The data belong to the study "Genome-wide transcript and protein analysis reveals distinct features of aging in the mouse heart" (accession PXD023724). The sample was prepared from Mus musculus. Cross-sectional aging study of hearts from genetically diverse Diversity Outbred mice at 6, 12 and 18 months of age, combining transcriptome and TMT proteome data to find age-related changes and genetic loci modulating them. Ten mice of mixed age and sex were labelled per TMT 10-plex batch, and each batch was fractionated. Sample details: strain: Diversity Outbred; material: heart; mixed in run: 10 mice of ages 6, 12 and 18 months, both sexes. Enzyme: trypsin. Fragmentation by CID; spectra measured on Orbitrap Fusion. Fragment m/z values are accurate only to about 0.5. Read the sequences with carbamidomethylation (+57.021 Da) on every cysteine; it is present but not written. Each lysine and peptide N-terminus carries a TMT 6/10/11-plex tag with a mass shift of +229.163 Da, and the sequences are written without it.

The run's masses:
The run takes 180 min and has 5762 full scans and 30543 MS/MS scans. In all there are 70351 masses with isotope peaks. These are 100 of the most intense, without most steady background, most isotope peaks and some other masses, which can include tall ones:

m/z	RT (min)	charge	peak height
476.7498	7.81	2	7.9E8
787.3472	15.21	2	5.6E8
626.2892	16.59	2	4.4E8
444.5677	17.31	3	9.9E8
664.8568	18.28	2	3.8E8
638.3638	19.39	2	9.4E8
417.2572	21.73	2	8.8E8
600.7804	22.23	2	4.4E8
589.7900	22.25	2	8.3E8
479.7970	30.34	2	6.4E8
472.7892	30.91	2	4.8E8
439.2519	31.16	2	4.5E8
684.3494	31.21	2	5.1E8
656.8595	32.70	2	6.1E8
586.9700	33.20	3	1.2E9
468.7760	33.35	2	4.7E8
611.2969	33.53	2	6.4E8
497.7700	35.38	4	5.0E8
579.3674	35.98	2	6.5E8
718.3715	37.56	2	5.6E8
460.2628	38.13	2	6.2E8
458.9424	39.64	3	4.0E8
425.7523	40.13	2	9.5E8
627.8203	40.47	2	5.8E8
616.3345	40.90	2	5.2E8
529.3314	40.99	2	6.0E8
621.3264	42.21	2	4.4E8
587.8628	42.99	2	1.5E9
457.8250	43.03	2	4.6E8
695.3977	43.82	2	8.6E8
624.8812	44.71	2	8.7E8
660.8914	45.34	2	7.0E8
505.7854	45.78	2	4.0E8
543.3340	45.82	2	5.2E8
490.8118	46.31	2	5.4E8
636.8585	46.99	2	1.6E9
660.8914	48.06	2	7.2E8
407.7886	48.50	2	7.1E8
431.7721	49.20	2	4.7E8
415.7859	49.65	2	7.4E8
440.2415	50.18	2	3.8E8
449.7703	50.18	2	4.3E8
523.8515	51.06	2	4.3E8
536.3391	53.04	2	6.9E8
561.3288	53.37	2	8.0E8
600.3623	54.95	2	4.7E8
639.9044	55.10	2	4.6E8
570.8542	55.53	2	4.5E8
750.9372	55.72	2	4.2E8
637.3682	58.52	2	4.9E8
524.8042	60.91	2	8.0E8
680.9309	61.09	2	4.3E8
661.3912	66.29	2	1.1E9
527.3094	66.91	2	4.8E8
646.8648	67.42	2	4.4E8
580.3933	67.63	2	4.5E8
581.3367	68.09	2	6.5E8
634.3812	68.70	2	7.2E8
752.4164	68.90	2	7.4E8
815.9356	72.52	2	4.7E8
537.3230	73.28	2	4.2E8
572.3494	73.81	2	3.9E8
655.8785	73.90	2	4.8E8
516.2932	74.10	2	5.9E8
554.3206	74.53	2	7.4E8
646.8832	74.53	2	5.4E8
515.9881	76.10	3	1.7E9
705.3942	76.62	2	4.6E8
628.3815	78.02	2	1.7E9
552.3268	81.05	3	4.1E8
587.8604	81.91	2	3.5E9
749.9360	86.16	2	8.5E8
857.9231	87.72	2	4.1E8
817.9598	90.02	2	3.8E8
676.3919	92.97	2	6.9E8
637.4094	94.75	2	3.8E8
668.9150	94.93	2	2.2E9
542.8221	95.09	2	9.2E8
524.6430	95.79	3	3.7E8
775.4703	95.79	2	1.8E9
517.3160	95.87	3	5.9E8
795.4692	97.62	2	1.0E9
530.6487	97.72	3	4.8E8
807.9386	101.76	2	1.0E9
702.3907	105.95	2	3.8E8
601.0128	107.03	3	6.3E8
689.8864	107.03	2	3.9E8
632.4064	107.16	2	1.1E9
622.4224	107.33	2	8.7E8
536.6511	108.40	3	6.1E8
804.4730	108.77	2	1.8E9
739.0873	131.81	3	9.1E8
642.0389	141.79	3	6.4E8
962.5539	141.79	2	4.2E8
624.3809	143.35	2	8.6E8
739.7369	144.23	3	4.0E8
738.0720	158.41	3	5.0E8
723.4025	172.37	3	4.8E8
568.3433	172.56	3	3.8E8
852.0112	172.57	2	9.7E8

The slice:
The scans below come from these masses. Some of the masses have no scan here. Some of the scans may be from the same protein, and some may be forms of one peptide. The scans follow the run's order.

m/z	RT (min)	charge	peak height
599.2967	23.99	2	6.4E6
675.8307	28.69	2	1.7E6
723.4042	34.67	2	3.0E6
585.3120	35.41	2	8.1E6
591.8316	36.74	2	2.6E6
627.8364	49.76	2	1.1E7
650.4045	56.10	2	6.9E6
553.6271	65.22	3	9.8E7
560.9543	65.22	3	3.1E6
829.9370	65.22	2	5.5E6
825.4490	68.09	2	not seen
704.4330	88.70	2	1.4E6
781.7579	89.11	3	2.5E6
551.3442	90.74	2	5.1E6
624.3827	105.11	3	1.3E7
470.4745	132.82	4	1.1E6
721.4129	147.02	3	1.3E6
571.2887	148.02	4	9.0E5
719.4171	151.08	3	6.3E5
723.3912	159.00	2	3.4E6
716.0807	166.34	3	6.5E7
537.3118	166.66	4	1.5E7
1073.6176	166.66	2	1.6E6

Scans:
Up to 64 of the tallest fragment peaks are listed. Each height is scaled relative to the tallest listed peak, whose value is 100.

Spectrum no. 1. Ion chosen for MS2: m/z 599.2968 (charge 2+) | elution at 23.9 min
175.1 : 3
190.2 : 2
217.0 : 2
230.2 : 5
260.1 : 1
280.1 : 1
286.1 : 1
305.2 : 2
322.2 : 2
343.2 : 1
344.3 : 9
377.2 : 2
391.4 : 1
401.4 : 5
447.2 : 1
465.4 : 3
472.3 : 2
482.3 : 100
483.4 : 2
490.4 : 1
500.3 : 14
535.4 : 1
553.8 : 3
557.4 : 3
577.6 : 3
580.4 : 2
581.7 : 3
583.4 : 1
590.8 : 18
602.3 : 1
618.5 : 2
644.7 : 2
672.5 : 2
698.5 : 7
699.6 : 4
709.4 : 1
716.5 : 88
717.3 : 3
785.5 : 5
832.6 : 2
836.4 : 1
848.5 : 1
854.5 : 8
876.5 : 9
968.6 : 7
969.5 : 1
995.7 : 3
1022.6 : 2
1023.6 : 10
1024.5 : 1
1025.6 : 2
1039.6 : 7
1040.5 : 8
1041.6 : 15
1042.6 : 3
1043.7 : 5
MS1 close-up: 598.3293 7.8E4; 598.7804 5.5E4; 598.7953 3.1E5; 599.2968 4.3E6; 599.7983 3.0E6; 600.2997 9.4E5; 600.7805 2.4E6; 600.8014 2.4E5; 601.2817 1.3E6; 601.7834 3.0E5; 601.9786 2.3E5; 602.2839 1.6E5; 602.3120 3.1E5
What each peak is:
175.1 → y1 +R
322.2 → y2 +F
482.3 → y3 +C
854.5 → y7
344.3 → b1 +N
401.4 → b2 +G
500.3 → b3 +V
716.5 → b5 +TD
876.5 → b6 +C
1023.6 → b7 +F
305.2 → y2-NH3
465.4 → y3-NH3
472.3 → a3
717.3 → b5 M+1
1024.5 → b7 M+1
Matches: {"NGVTDCFR": "99%"}
Source protein: Electrogenic aspartate/glutamate antiporter SLC25A13, mitochondrial (Slc25a13, Q9QXX4)

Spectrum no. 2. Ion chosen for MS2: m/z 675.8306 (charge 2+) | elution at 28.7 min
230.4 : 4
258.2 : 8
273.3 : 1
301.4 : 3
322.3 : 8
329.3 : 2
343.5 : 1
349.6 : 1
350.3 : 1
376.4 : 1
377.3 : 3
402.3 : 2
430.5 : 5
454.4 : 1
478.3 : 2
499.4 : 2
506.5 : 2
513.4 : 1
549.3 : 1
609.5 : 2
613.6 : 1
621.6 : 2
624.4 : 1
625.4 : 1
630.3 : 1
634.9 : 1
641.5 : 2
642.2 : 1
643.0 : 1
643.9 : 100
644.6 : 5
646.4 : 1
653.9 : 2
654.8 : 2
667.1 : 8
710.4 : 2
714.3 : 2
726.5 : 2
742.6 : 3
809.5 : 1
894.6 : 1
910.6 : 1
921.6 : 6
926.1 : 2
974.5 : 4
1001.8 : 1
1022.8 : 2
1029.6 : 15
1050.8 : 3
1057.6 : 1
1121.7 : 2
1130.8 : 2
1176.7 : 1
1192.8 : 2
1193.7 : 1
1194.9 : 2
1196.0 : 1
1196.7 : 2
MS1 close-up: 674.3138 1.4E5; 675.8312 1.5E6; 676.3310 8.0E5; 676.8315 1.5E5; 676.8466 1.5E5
What each peak is:
322.3 → y2 +M[Oxidation]R
609.5 → y5 +GTE
974.5 → y8 +TYT
377.3 → b1 +F
478.3 → b2 +T
742.6 → b4 +YT
1029.6 → b7 +GTE
667.1 → prec-H2O(2+)
Matches: {"FTYTGTEM[Oxidation]R": "99%"}
Source protein: Lys-63-specific deubiquitinase BRCC36 (Brcc3, P46737)

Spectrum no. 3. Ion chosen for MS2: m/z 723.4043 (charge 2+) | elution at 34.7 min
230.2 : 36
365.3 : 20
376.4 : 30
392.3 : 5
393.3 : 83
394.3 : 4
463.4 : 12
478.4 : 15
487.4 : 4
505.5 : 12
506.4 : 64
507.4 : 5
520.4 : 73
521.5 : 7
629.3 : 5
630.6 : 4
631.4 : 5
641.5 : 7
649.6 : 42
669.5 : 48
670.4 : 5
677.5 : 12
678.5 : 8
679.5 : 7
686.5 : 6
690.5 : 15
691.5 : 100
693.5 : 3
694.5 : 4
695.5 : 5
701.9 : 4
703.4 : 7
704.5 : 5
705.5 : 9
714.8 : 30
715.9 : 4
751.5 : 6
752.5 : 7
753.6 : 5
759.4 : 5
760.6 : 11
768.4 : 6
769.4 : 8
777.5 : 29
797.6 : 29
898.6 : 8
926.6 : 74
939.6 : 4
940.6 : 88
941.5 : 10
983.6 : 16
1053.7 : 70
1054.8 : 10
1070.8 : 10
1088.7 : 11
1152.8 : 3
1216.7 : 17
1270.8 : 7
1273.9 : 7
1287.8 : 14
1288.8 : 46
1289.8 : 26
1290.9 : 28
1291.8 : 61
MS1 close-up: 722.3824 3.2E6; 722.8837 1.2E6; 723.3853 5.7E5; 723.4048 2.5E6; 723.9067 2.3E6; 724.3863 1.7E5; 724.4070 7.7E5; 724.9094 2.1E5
What each peak is:
376.4 → y1 +K
463.4 → y2 +S
520.4 → y3 +G
649.6 → y4 +E
777.5 → y5 +Q
940.6 → y6 +Y
1053.7 → y7 +I
393.3 → b1 +Y
506.4 → b2 +I
669.5 → b3 +Y
797.6 → b4 +Q
926.6 → b5 +E
983.6 → b6 +G
631.4 → y4-H2O
759.4 → y5-H2O
760.6 → y5-NH3
365.3 → a1
478.4 → a2
641.5 → a3
898.6 → a5
714.8 → prec-H2O(2+)
394.3 → b1 M+1
507.4 → b2 M+1
521.5 → y3 M+1
670.4 → b3 M+1
941.5 → y6 M+1
1054.8 → y7 M+1
Matches: {"YIYQEGSK": "99%"}
Source protein: Trifunctional enzyme subunit alpha, mitochondrial (Hadha, Q8BMS1)

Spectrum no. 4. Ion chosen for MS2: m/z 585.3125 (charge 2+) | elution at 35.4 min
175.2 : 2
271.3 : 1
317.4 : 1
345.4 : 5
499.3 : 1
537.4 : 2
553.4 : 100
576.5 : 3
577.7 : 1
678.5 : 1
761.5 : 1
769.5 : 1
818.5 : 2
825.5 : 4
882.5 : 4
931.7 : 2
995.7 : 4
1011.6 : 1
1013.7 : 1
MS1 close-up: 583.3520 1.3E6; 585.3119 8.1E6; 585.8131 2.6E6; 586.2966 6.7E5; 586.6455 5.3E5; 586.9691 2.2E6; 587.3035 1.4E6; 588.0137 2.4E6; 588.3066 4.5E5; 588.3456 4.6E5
What each peak is:
175.2 → y1 +R
825.5 → y6
345.4 → b1 +D
769.5 → b4 +M[Oxidation]YN
882.5 → b5 +I
995.7 → b6 +I
576.5 → prec-H2O(2+)
Matches: {"DM[Oxidation]YNIIR": "90%"}
Source protein: Holocytochrome c-type synthase (Hccs, P53702)

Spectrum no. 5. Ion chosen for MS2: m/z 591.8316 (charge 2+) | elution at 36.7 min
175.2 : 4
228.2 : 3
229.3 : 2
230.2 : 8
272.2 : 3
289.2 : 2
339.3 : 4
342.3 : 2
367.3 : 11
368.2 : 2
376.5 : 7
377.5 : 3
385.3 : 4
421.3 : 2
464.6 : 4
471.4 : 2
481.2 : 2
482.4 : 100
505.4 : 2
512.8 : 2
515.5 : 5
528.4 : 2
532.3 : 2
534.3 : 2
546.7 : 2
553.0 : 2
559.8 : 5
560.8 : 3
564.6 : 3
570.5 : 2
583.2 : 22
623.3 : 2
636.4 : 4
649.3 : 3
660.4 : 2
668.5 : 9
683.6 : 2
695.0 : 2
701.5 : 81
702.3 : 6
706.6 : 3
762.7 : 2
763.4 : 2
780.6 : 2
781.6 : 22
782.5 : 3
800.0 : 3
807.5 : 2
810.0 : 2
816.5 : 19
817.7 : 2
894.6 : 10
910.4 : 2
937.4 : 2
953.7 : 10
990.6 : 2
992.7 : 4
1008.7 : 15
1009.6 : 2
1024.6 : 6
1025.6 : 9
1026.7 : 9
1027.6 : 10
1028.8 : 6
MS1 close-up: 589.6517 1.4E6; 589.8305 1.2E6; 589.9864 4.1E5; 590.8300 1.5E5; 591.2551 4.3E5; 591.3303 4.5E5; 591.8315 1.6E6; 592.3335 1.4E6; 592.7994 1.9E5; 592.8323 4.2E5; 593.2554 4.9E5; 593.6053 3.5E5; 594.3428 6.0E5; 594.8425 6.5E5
What each peak is:
175.2 → y1 +R
289.2 → y2 +N
515.5 → y4 +II
701.5 → y5 +W
816.5 → y6 +D
367.3 → b1 +H
482.4 → b2 +D
668.5 → b3 +W
781.6 → b4 +I
894.6 → b5 +I
1008.7 → b6 +N
272.2 → y2-NH3
385.3 → y3-NH3
339.3 → a1
583.2 → prec-H2O(2+)
368.2 → b1 M+1
702.3 → y5 M+1
782.5 → b4 M+1
817.7 → y6 M+1
1009.6 → b6 M+1
Matches: {"HDWIINR": "99%"}
Source protein: Holocytochrome c-type synthase (Hccs, P53702)

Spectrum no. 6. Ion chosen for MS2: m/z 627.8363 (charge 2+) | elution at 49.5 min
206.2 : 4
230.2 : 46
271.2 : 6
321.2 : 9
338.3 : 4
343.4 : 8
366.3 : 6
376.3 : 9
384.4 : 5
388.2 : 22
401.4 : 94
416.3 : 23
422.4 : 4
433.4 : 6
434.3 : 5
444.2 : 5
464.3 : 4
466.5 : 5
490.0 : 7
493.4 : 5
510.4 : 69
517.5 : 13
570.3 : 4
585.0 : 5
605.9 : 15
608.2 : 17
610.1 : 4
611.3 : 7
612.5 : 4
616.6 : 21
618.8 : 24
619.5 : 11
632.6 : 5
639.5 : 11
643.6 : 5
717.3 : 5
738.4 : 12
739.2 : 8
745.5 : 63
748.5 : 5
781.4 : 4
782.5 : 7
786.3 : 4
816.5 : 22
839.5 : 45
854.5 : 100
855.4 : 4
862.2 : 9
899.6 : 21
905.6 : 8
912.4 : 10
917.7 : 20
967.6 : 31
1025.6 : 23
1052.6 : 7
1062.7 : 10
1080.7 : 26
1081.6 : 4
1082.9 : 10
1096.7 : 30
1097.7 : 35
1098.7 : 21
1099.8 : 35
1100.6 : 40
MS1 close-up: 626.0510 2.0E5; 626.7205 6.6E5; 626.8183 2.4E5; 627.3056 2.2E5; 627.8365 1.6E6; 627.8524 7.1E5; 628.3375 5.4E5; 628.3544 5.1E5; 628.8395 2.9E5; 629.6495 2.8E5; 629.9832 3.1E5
What each peak is:
338.3 → y2 +YR
510.4 → y4 +AT
639.5 → y5 +E
738.4 → y6 +V
839.5 → y7 +T
416.3 → b1 +W
517.5 → b2 +T
616.6 → b3 +V
745.5 → b4 +E
816.5 → b5 +A
917.7 → b6 +T
1080.7 → b7 +Y
321.2 → y2-NH3
899.6 → b6-H2O
388.2 → a1
618.8 → prec-H2O(2+)
1081.6 → b7 M+1
Matches: {"WTVEATYR": "99%"}
Source protein: Coagulation factor XII (F12, Q80YC5)

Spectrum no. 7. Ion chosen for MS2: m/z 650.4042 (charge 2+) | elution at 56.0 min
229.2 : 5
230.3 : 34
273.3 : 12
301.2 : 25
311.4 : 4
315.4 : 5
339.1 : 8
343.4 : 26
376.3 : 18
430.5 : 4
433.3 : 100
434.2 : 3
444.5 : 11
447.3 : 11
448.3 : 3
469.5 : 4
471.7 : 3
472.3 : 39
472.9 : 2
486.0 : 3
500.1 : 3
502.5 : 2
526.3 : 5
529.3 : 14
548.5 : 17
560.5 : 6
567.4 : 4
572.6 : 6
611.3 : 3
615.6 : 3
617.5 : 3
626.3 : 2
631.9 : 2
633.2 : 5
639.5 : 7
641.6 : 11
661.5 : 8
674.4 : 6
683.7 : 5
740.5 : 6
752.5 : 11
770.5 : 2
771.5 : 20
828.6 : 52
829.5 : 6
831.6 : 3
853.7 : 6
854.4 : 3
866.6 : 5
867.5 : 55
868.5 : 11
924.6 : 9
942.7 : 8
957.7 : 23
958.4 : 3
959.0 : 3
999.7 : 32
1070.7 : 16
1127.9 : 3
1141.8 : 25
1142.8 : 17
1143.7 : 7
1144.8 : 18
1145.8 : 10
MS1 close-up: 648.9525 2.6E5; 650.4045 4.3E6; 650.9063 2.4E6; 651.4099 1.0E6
What each peak is:
376.3 → y1 +K
447.3 → y2 +A
560.5 → y3 +L
617.5 → y4 +G
771.5 → y6 +PG
828.6 → y7 +G
957.7 → y8 +E
343.4 → b1 +L
472.3 → b2 +E
529.3 → b3 +G
740.5 → b6 +PGG
853.7 → b7 +L
924.6 → b8 +A
315.4 → a1
444.5 → a2
641.6 → prec-H2O(2+)
448.3 → y2 M+1
829.5 → y7 M+1
Matches: {"LEGPGGLAK": "99%"}
Source protein: Isoform 2 of Aspartyl/asparaginyl beta-hydroxylase (Asph, Q8BSY0-2) (or a close relative)

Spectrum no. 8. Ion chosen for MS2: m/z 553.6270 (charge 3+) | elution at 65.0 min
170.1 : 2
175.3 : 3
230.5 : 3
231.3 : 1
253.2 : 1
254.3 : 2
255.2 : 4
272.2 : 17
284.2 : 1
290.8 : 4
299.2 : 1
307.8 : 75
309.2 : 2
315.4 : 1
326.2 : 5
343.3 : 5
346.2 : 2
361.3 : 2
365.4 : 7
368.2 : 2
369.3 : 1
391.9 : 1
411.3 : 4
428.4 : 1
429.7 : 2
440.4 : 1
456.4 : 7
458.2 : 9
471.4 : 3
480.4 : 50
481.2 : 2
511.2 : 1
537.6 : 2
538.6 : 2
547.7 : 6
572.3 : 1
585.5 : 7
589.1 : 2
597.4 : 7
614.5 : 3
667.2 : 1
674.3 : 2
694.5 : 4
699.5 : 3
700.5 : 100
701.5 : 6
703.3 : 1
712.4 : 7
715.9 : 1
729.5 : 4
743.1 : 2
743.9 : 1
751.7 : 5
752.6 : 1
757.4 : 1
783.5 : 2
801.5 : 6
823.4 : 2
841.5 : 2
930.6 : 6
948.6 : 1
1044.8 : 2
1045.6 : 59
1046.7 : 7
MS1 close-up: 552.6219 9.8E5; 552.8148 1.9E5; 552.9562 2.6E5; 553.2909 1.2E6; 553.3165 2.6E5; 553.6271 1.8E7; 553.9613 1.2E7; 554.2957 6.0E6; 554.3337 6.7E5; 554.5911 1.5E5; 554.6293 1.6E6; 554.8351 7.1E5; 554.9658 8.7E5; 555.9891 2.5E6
What each peak is:
175.3 → y1 +R
272.2 → y2 +P
614.5 → y4 +WR
307.8 → y4(2+)
729.5 → y5 +D
365.4 → y5(2+)
429.7 → y6(2+) +E
480.4 → y7(2+) +T
343.3 → b1 +L
456.4 → b2 +I
585.5 → b3 +E
700.5 → b4 +D
801.5 → b5 +T
930.6 → b6 +E
1045.6 → b7 +D
694.5 → b9(2+) +WR
255.2 → y2-NH3
411.3 → y3-NH3
597.4 → y4-NH3
712.4 → y5-NH3
471.4 → y7-H2O(2+)
701.5 → b4 M+1
1046.7 → b7 M+1
Matches: {"LIEDTEDWRPR": "99%"}
Source protein: Isoform 2 of PDZ and LIM domain protein 5 (Pdlim5, Q8CI51-2) (or a close relative)

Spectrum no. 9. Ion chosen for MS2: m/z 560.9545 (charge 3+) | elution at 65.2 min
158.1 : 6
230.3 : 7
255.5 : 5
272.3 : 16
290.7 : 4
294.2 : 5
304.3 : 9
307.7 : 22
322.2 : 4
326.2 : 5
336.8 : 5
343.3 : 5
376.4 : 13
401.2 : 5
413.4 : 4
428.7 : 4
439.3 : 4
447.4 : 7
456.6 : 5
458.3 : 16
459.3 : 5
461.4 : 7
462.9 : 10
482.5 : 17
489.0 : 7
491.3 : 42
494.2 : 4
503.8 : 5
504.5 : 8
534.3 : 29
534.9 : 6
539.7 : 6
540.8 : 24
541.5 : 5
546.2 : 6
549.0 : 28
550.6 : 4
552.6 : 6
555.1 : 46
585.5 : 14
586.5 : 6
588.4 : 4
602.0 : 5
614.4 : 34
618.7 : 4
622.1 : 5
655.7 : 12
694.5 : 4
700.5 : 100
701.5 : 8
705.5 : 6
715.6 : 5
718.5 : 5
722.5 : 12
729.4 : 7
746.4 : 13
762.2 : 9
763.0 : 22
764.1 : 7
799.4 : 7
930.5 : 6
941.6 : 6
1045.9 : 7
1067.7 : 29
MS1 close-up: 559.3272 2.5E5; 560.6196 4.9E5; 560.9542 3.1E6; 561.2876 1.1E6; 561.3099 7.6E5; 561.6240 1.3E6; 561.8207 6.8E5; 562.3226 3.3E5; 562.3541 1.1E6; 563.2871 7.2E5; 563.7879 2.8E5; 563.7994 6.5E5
Relative to scan 8, the neutral mass is about 21.98 Da heavier. Shared peaks include that scan's b1, b3, b4, b6, y2, y4 and y4(2+). Shifted by that mass, divided by the ion's charge: that scan's b7 to 1067.7, b9(2+) to 705.5, y5(2+) to 376.4, y7(2+) to 491.3.
What each peak is:
272.3 → y2 +PR
614.4 → y4 +WR
307.7 → y4(2+)
376.4 → y5(2+) +D[Cation:Na]
491.3 → y7(2+) +TE
549.0 → y8(2+) +D
343.3 → b1 +L
585.5 → b3 +IE
700.5 → b4 +D
930.5 → b6 +TE
1067.7 → b7 +D[Cation:Na]
534.3 → b7(2+)
705.5 → b9(2+) +WR
482.5 → y7-H2O(2+)
555.1 → prec-H2O(3+)
586.5 → b3 M+1
701.5 → b4 M+1
Matches: {"LIEDTEDWRPR with a sodium ion in place of a proton (+21.982 Da); the site is not settled": "90%"}
Source protein: Isoform 2 of PDZ and LIM domain protein 5 (Pdlim5, Q8CI51-2) (or a close relative)

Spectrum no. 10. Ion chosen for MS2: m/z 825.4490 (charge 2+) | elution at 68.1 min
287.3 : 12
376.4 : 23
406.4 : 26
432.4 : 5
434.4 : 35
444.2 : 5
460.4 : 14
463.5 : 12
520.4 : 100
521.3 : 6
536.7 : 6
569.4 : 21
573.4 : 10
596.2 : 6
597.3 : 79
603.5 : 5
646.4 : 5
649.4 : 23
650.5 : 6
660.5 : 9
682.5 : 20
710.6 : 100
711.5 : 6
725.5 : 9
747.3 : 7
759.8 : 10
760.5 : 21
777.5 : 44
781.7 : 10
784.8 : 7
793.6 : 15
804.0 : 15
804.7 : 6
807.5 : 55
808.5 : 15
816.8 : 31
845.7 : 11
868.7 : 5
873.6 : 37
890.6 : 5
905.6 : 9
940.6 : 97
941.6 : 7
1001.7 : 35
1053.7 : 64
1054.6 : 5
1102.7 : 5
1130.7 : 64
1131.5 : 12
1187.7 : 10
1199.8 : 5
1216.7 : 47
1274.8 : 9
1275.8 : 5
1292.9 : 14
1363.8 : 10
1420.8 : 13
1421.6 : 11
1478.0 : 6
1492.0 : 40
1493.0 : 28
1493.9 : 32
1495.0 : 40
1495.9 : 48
Relative to scan 3, this peptide measures about 204.09 Da heavier. The peaks in common include scan 3's y1, y2, y3, y4, y5, y6 and y7. Moved by the same mass: scan 3's b1 to 597.3 (b3 here), b2 to 710.6 (b4 here), b3 to 873.6 (b5 here), b4 to 1001.7 (b6 here), b5 to 1130.7 (b7 here).
What each peak is:
376.4 → y1 +K
463.5 → y2 +S
520.4 → y3 +G
649.4 → y4 +E
777.5 → y5 +Q
940.6 → y6 +Y
1053.7 → y7 +I
1216.7 → y8 +Y
1363.8 → y9 +F
287.3 → b1 +G
434.4 → b2 +F
597.3 → b3 +Y
710.6 → b4 +I
873.6 → b5 +Y
1001.7 → b6 +Q
1130.7 → b7 +E
1187.7 → b8 +G
1274.8 → b9 +S
760.5 → y5-NH3
1199.8 → y8-NH3
406.4 → a2
569.4 → a3
1102.7 → a7
682.5 → a4 or y9(2+)
816.8 → prec-H2O(2+)
521.3 → y3 M+1
650.5 → y4 M+1
711.5 → b4 M+1
941.6 → y6 M+1
1054.6 → y7 M+1
1131.5 → b7 M+1
1275.8 → b9 M+1
Matches: {"GFYIYQEGSK": "99%"}
Source protein: Trifunctional enzyme subunit alpha, mitochondrial (Hadha, Q8BMS1)

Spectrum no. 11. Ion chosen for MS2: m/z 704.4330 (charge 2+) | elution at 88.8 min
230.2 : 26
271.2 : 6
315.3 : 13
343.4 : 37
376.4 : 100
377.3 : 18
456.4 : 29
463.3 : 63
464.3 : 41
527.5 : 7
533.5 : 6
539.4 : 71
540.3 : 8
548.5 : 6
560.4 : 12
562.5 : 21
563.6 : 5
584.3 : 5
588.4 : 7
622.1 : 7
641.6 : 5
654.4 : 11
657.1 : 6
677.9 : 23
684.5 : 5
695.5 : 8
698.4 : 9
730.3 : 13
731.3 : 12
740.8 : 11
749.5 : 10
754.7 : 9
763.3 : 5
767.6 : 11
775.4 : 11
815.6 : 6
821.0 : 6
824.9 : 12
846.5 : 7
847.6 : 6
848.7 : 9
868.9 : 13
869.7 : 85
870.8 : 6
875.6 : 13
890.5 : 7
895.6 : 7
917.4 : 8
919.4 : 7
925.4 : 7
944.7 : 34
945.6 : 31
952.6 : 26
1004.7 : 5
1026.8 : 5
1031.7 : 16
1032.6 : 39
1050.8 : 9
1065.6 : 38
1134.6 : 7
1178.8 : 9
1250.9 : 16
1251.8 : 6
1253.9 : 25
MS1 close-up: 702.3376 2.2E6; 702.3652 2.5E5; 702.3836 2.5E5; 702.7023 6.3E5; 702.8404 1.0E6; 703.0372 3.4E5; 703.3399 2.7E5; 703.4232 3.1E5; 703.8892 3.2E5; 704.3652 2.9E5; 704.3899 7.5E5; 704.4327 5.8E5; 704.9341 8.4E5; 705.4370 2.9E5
What each peak is:
376.4 → y1 +K
539.4 → y2 +Y
654.4 → y3 +D
767.6 → y4 +L
895.6 → y5 +Q
952.6 → y6 +G
1065.6 → y7 +I
533.5 → y7(2+)
343.4 → b1 +L
456.4 → b2 +I
641.6 → b4 +GQ
754.7 → b5 +L
869.7 → b6 +D
1032.6 → b7 +Y
749.5 → y4-H2O
315.3 → a1
1004.7 → a7
695.5 → prec-H2O(2+)
377.3 → y1 M+1
540.3 → y2 M+1
870.8 → b6 M+1
Matches: {"LIGQLDYK": "99%"}
Source protein: Trifunctional enzyme subunit alpha, mitochondrial (Hadha, Q8BMS1)

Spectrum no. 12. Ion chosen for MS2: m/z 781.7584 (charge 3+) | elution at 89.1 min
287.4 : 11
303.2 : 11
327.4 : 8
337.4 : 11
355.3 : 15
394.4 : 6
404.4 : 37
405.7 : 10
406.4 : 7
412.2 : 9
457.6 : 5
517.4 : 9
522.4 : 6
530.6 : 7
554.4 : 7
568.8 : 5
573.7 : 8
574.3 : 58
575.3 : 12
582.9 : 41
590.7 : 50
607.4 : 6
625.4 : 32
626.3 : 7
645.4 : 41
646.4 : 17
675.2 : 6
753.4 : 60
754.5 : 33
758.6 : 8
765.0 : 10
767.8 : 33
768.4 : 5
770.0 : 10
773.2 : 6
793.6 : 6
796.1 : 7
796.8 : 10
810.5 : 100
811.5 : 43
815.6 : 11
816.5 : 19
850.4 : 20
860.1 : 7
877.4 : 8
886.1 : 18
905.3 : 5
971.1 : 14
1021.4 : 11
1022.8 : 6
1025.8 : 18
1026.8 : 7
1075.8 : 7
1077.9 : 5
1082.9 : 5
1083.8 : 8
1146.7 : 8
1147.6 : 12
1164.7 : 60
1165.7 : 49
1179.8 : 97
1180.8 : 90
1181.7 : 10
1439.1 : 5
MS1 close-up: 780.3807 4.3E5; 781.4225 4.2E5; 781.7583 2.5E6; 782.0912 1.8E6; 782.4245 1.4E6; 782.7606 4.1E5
What each peak is:
303.2 → y3 +GAR
404.4 → y4 +T
517.4 → y5 +L
574.3 → y6 +G
645.4 → y7 +A
758.6 → y8 +I
815.6 → y9 +G
1025.8 → y11 +PL
1179.8 → y13 +PG
590.7 → y13(2+)
767.8 → y17(2+)
796.1 → y18(2+) +G
860.1 → y19(2+) +Q
554.4 → b4
625.4 → b5 +A
753.4 → b6 +Q
810.5 → b7 +G
405.7 → b7(2+)
1164.7 → b11
582.9 → b11(2+)
765.0 → b15(2+)
793.6 → b16(2+) +G
850.4 → b17(2+) +I
1021.4 → b21(2+)
607.4 → b5-H2O
1146.7 → b11-H2O
1147.6 → b11-NH3
905.3 → b19-H2O(2+)
575.3 → y6 M+1
626.3 → b5 M+1
646.4 → y7 M+1
754.5 → b6 M+1
811.5 → b7 M+1
1026.8 → y11 M+1
1165.7 → b11 M+1
1180.8 → y13 M+1
Matches: {"GPP[Oxidation]GAQGPP[Oxidation]GSPGPLGIAGLTGAR": "65%", "another sequence or form": "35%"}
Source protein: Collagen alpha-1(III) chain (Col3a1, P08121), if the peptide is right

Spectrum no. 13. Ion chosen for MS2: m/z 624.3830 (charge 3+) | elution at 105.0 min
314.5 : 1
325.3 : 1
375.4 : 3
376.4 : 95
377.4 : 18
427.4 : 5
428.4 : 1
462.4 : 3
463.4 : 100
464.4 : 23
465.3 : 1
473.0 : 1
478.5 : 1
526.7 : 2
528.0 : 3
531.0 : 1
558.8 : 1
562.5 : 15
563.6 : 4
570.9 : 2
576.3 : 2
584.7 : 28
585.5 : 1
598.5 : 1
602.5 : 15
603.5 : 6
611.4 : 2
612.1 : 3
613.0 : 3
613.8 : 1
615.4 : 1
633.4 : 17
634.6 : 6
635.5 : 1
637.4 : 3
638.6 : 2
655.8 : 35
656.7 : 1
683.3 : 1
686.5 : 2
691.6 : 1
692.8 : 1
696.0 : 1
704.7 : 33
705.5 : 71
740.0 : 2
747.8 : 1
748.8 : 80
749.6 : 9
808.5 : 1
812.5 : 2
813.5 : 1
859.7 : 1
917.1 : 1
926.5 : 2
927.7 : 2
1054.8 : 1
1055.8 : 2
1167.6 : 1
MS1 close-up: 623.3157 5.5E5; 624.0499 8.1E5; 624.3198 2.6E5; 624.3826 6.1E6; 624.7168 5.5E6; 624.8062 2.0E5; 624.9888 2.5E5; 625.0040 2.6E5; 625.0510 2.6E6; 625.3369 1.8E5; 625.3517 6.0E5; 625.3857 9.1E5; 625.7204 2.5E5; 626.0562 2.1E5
What each peak is:
376.4 → y1 +K
463.4 → y2 +S
562.5 → y3 +V
633.4 → y4 +A
602.5 → b4
812.5 → b6 +PI
528.0 → b8(2+) +NQ
584.7 → b9(2+) +I
655.8 → b11(2+) +AA
748.8 → b13(2+) +VS
927.7 → y7-H2O
704.7 → b12(2+) or y5
377.4 → y1 M+1
464.4 → y2 M+1
563.6 → y3 M+1
603.5 → b4 M+1
634.6 → y4 M+1
813.5 → b6 M+1
Matches: {"TSALPINQIAAVSK": "99%"}
Source protein: Trifunctional enzyme subunit alpha, mitochondrial (Hadha, Q8BMS1)

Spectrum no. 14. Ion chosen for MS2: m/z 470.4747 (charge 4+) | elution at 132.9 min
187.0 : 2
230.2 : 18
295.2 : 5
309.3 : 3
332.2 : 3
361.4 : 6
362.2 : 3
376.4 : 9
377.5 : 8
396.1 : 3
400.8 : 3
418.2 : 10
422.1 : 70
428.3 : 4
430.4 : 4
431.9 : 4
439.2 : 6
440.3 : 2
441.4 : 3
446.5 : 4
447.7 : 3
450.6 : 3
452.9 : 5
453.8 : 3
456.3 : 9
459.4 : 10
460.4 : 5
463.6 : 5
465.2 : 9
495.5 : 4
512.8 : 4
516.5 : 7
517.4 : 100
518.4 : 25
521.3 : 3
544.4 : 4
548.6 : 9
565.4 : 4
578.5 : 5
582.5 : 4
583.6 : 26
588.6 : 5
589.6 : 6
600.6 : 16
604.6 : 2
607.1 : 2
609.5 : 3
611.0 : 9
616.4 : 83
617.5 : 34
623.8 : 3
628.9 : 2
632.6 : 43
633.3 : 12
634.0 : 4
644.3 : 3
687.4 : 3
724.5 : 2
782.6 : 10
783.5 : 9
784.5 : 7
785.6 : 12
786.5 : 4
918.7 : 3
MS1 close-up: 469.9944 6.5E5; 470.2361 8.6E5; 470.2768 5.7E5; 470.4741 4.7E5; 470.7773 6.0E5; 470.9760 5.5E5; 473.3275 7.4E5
What each peak is:
724.5 → y6
439.2 → y7(2+) +D[Cation:Ca]
512.8 → y8(2+) +F
548.6 → y9(2+) +A
583.6 → y10(2+) +A
632.6 → y11(2+) +P
361.4 → b1 +M
517.4 → b3 +VG
616.4 → b4 +V
518.4 → b3 M+1
617.5 → b4 M+1
Matches: {"MVGVPAAFDMM[Oxidation]LTGR with a calcium ion in place of two protons (+37.947 Da) (unlocalised)": "55%", "MVGVPAAFDM[Oxidation]MLTGR + a calcium ion in place of two protons (+37.947 Da) (site open)": "35%"}
Source protein: Trifunctional enzyme subunit alpha, mitochondrial (Hadha, Q8BMS1)

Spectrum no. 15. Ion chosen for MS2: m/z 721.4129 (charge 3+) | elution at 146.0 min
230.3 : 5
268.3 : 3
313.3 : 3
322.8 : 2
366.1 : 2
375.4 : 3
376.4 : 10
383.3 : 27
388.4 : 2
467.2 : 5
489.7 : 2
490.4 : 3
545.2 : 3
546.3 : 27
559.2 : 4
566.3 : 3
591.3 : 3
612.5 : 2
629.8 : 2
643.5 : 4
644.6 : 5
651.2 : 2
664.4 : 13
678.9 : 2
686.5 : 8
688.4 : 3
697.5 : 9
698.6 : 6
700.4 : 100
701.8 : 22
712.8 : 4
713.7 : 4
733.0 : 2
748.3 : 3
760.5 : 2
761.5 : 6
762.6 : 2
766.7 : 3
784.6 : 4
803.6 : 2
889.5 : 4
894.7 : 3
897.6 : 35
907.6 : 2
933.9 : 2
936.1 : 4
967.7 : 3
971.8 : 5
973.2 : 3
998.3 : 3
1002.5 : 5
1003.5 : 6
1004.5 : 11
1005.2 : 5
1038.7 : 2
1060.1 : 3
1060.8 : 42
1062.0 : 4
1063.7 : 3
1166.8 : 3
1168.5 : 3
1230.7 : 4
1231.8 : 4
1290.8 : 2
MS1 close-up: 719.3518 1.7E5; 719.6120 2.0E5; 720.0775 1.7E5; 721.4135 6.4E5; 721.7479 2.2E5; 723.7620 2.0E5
What each peak is: none
Matches: no peptide assigned

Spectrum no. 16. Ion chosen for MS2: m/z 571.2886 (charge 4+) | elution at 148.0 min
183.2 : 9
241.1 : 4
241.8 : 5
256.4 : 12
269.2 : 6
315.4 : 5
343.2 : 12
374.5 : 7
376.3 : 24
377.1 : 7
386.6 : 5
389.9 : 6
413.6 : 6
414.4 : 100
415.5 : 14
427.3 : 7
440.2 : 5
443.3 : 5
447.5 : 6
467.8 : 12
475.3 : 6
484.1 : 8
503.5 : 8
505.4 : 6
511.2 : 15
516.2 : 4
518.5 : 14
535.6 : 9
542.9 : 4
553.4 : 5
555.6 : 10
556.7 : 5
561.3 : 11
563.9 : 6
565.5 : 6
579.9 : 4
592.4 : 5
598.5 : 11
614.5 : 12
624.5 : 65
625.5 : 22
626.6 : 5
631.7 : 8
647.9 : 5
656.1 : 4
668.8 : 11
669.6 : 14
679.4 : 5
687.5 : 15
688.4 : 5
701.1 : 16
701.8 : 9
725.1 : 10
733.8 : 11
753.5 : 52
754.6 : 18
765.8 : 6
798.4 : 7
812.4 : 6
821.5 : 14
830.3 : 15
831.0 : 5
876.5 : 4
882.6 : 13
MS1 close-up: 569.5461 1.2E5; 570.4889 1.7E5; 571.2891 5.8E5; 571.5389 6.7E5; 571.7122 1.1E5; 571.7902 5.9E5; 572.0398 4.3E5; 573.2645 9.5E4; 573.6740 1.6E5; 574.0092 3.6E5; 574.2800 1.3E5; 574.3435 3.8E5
What each peak is:
725.1 → y6
701.1 → y12(2+)
830.3 → y14(2+) +EE
343.2 → b1 +I
414.4 → b2 +A
256.4 → b3(2+) +P
624.5 → b4 +L
753.5 → b5 +E
882.6 → b6 +E
315.4 → a1
415.5 → b2 M+1
625.5 → b4 M+1
754.6 → b5 M+1
Matches: {"IAPLEEGM[Oxidation]LPFNLAEAQR with a calcium ion in place of two protons (+37.947 Da) (unlocalised)": "75%", "IAPLEEGMLP[Oxidation]FNLAEAQR and a calcium ion in place of two protons (+37.947 Da), position not fixed by the fragments": "10%"}
Source protein: Electrogenic aspartate/glutamate antiporter SLC25A13, mitochondrial (Slc25a13, Q9QXX4)

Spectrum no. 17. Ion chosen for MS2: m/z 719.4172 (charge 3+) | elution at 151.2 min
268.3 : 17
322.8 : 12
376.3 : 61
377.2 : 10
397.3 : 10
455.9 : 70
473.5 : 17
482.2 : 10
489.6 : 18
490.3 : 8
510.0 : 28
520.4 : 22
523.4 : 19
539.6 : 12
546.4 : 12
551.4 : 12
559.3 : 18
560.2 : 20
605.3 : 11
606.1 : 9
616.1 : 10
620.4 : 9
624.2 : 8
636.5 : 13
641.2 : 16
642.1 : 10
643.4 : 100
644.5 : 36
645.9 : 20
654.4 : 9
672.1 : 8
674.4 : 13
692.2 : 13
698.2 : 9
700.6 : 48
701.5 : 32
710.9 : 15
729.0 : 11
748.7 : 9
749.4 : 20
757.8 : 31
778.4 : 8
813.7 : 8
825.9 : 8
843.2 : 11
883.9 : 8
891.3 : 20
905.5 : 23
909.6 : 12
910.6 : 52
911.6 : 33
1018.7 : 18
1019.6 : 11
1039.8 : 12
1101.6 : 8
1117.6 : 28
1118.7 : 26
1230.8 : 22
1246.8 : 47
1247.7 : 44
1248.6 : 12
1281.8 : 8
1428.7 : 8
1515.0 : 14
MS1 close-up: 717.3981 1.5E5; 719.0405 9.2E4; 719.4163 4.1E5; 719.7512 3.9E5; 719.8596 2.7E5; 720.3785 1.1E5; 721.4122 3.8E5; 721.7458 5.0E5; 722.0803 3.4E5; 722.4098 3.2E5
What each peak is:
376.3 → y1 +K
489.6 → y2 +I
546.4 → y3 +G
643.4 → y4 +P
700.6 → y5 +G
813.7 → y6 +L
910.6 → y7 +P
455.9 → y7(2+)
1039.8 → y8 +E
520.4 → y8(2+)
905.5 → b6
1018.7 → b7 +L
510.0 → b7(2+)
1117.6 → b8 +V
559.3 → b8(2+)
1246.8 → b9 +E
624.2 → b9(2+)
729.0 → b11(2+) +PL
757.8 → b12(2+) +G
891.3 → b15(2+) +PGI
377.2 → y1 M+1
644.5 → y4 M+1
911.6 → y7 M+1
1019.6 → b7 M+1
1247.7 → b9 M+1
Matches: {"M[Dioxidation]GLVDQLVEPLGPGIK": "85%", "another sequence or form": "15%"}
Source protein: Trifunctional enzyme subunit alpha, mitochondrial (Hadha, Q8BMS1)

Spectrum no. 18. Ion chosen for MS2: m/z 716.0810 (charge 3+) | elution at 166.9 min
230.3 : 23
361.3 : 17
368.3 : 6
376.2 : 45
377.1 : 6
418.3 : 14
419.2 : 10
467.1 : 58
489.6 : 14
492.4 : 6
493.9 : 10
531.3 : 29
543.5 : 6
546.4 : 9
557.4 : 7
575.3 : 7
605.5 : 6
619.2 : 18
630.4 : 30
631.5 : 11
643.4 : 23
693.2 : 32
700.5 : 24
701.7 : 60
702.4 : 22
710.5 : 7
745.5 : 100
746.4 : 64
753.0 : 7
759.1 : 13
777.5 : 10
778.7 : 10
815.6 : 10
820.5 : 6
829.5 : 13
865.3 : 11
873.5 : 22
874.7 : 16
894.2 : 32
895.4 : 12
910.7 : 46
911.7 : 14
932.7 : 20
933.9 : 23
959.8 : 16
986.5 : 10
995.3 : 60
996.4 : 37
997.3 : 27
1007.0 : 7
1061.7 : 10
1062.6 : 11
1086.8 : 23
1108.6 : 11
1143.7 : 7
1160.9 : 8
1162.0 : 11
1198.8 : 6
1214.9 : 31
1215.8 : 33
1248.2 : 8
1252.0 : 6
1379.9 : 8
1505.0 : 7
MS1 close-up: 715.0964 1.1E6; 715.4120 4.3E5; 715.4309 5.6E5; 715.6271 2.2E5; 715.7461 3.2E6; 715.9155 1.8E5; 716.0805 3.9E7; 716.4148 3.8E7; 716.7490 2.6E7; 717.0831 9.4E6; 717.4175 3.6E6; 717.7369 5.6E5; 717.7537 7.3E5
What each peak is: none
Matches: no peptide assigned

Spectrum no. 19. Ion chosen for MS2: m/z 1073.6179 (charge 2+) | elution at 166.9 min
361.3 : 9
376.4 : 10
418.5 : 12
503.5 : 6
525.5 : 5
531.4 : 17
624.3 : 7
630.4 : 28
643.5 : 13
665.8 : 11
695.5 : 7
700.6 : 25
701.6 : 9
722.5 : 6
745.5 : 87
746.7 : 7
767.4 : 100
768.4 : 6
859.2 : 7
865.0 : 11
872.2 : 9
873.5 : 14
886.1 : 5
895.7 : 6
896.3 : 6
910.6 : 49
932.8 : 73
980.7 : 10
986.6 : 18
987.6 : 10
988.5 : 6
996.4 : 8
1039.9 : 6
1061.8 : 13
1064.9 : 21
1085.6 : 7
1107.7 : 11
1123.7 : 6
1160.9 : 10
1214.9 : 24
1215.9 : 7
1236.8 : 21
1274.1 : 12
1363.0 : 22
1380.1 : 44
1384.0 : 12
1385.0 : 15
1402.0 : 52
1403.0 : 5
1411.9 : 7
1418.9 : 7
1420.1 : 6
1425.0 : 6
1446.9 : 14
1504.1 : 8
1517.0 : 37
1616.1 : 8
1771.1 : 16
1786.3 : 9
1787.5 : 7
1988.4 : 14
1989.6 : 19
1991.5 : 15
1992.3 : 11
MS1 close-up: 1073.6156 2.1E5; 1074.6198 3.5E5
Compared with scan 17, this peptide measures about 10.01 Da lighter. Shared peaks include scan 17's y1, y4, y5 and y7. Shifted by that mass: scan 17's b9 to 1236.8.
What each peak is:
376.4 → y1 +K
643.5 → y4 +PGI
700.6 → y5 +G
910.6 → y7 +PL
1061.8 → y8 +E[Cation:Na]
1160.9 → y9 +V
1274.1 → y10 +L
1402.0 → y11 +Q
1517.0 → y12 +D
1616.1 → y13 +V
1786.3 → y15 +GL
361.3 → b1 +M
418.5 → b2 +G
531.4 → b3 +L
630.4 → b4 +V
745.5 → b5 +D
873.5 → b6 +Q
986.6 → b7 +L
1085.6 → b8 +V
1236.8 → b9 +E[Cation:Na]
1446.9 → b11 +PL
1504.1 → b12 +G
1771.1 → b15 +PGI
1384.0 → y11-H2O
1385.0 → y11-NH3
503.5 → a3
1418.9 → a11
1064.9 → prec-H2O(2+)
701.6 → y5 M+1
746.7 → b5 M+1
987.6 → b7 M+1
1403.0 → y11 M+1
1787.5 → y15 M+1
Matches: {"MGLVDQLVEPLGPGIK with a sodium ion in place of a proton (+21.982 Da); the site is not settled": "90%"}
Source protein: Trifunctional enzyme subunit alpha, mitochondrial (Hadha, Q8BMS1)

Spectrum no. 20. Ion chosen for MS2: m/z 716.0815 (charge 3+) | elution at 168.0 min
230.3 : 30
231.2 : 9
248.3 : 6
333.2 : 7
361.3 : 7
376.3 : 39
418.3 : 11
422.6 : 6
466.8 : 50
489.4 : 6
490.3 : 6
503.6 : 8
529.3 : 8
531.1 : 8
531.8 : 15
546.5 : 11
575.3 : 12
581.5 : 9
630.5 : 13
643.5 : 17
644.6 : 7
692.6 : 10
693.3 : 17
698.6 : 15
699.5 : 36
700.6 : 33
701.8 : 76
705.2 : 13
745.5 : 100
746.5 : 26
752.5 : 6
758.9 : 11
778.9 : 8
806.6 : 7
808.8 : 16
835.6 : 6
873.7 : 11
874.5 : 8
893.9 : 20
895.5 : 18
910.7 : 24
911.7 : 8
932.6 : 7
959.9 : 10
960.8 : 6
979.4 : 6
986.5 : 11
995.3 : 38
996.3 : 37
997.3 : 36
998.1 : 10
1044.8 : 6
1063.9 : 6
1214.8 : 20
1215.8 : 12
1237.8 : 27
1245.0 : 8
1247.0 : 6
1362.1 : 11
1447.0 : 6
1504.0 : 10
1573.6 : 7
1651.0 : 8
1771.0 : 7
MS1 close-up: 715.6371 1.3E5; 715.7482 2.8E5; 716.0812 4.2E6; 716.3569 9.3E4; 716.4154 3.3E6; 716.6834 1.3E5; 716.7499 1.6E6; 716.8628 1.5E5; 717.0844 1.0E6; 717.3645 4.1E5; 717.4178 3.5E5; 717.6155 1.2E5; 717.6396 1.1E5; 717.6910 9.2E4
What each peak is: none
Matches: unidentified

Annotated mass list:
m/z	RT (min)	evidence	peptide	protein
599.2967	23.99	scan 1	NGVTDCFR	Slc25a13
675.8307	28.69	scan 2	FTYTGTEM[Oxidation]R	Brcc3
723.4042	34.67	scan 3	YIYQEGSK	Hadha
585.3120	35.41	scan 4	DM[Oxidation]YNIIR	Hccs
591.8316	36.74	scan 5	HDWIINR	Hccs
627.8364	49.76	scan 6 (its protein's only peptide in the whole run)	WTVEATYR	F12 (rests on one peptide)
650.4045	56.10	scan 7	LEGPGGLAK	Asph (or a close relative)
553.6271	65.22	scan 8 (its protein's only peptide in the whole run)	LIEDTEDWRPR	Pdlim5 (or a close relative) (rests on one peptide)
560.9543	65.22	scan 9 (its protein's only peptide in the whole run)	LIEDTEDWRPR + a sodium ion in place of a proton (+21.982 Da) (site open)	Pdlim5 (or a close relative) (rests on one peptide)
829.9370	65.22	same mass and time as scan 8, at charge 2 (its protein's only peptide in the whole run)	LIEDTEDWRPR	Pdlim5 (or a close relative) (rests on one peptide)
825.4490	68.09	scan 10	GFYIYQEGSK	Hadha
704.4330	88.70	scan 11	LIGQLDYK	Hadha
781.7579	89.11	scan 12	GPP[Oxidation]GAQGPP[Oxidation]GSPGPLGIAGLTGAR (uncertain)	Col3a1, if the peptide is right
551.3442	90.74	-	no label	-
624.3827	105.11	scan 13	TSALPINQIAAVSK	Hadha
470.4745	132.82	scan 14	MVGVPAAFDMM[Oxidation]LTGR + a calcium ion in place of two protons (+37.947 Da) (site open) (site uncertain)	Hadha
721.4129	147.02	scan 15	no label	-
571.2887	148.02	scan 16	IAPLEEGM[Oxidation]LPFNLAEAQR + a calcium ion in place of two protons (+37.947 Da) (site open) (site uncertain)	Slc25a13
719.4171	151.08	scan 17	M[Dioxidation]GLVDQLVEPLGPGIK	Hadha
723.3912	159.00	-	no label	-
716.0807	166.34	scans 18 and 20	no label	-
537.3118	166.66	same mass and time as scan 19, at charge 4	MGLVDQLVEPLGPGIK with a sodium ion in place of a proton (+21.982 Da) (unlocalised)	Hadha
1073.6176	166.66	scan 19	MGLVDQLVEPLGPGIK + a sodium ion in place of a proton (+21.982 Da) (site open)	Hadha

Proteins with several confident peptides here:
- Scans 1 and 16: 2 peptides of Electrogenic aspartate/glutamate antiporter SLC25A13, mitochondrial (Slc25a13, Q9QXX4). These scans cover residues 293-310 and 561-568 of its 676 residues.
- Scans 3, 10, 11, 13, 14, 17 and 19: 6 peptides of Trifunctional enzyme subunit alpha, mitochondrial (Hadha, Q8BMS1). These scans cover residues 191-205, 215-230, 429-436, 476-489 and 635-644 of its 763 residues.
- Scans 4 and 5: 2 peptides of Holocytochrome c-type synthase (Hccs, P53702). These scans cover residues 150-156 and 215-221 of its 272 residues.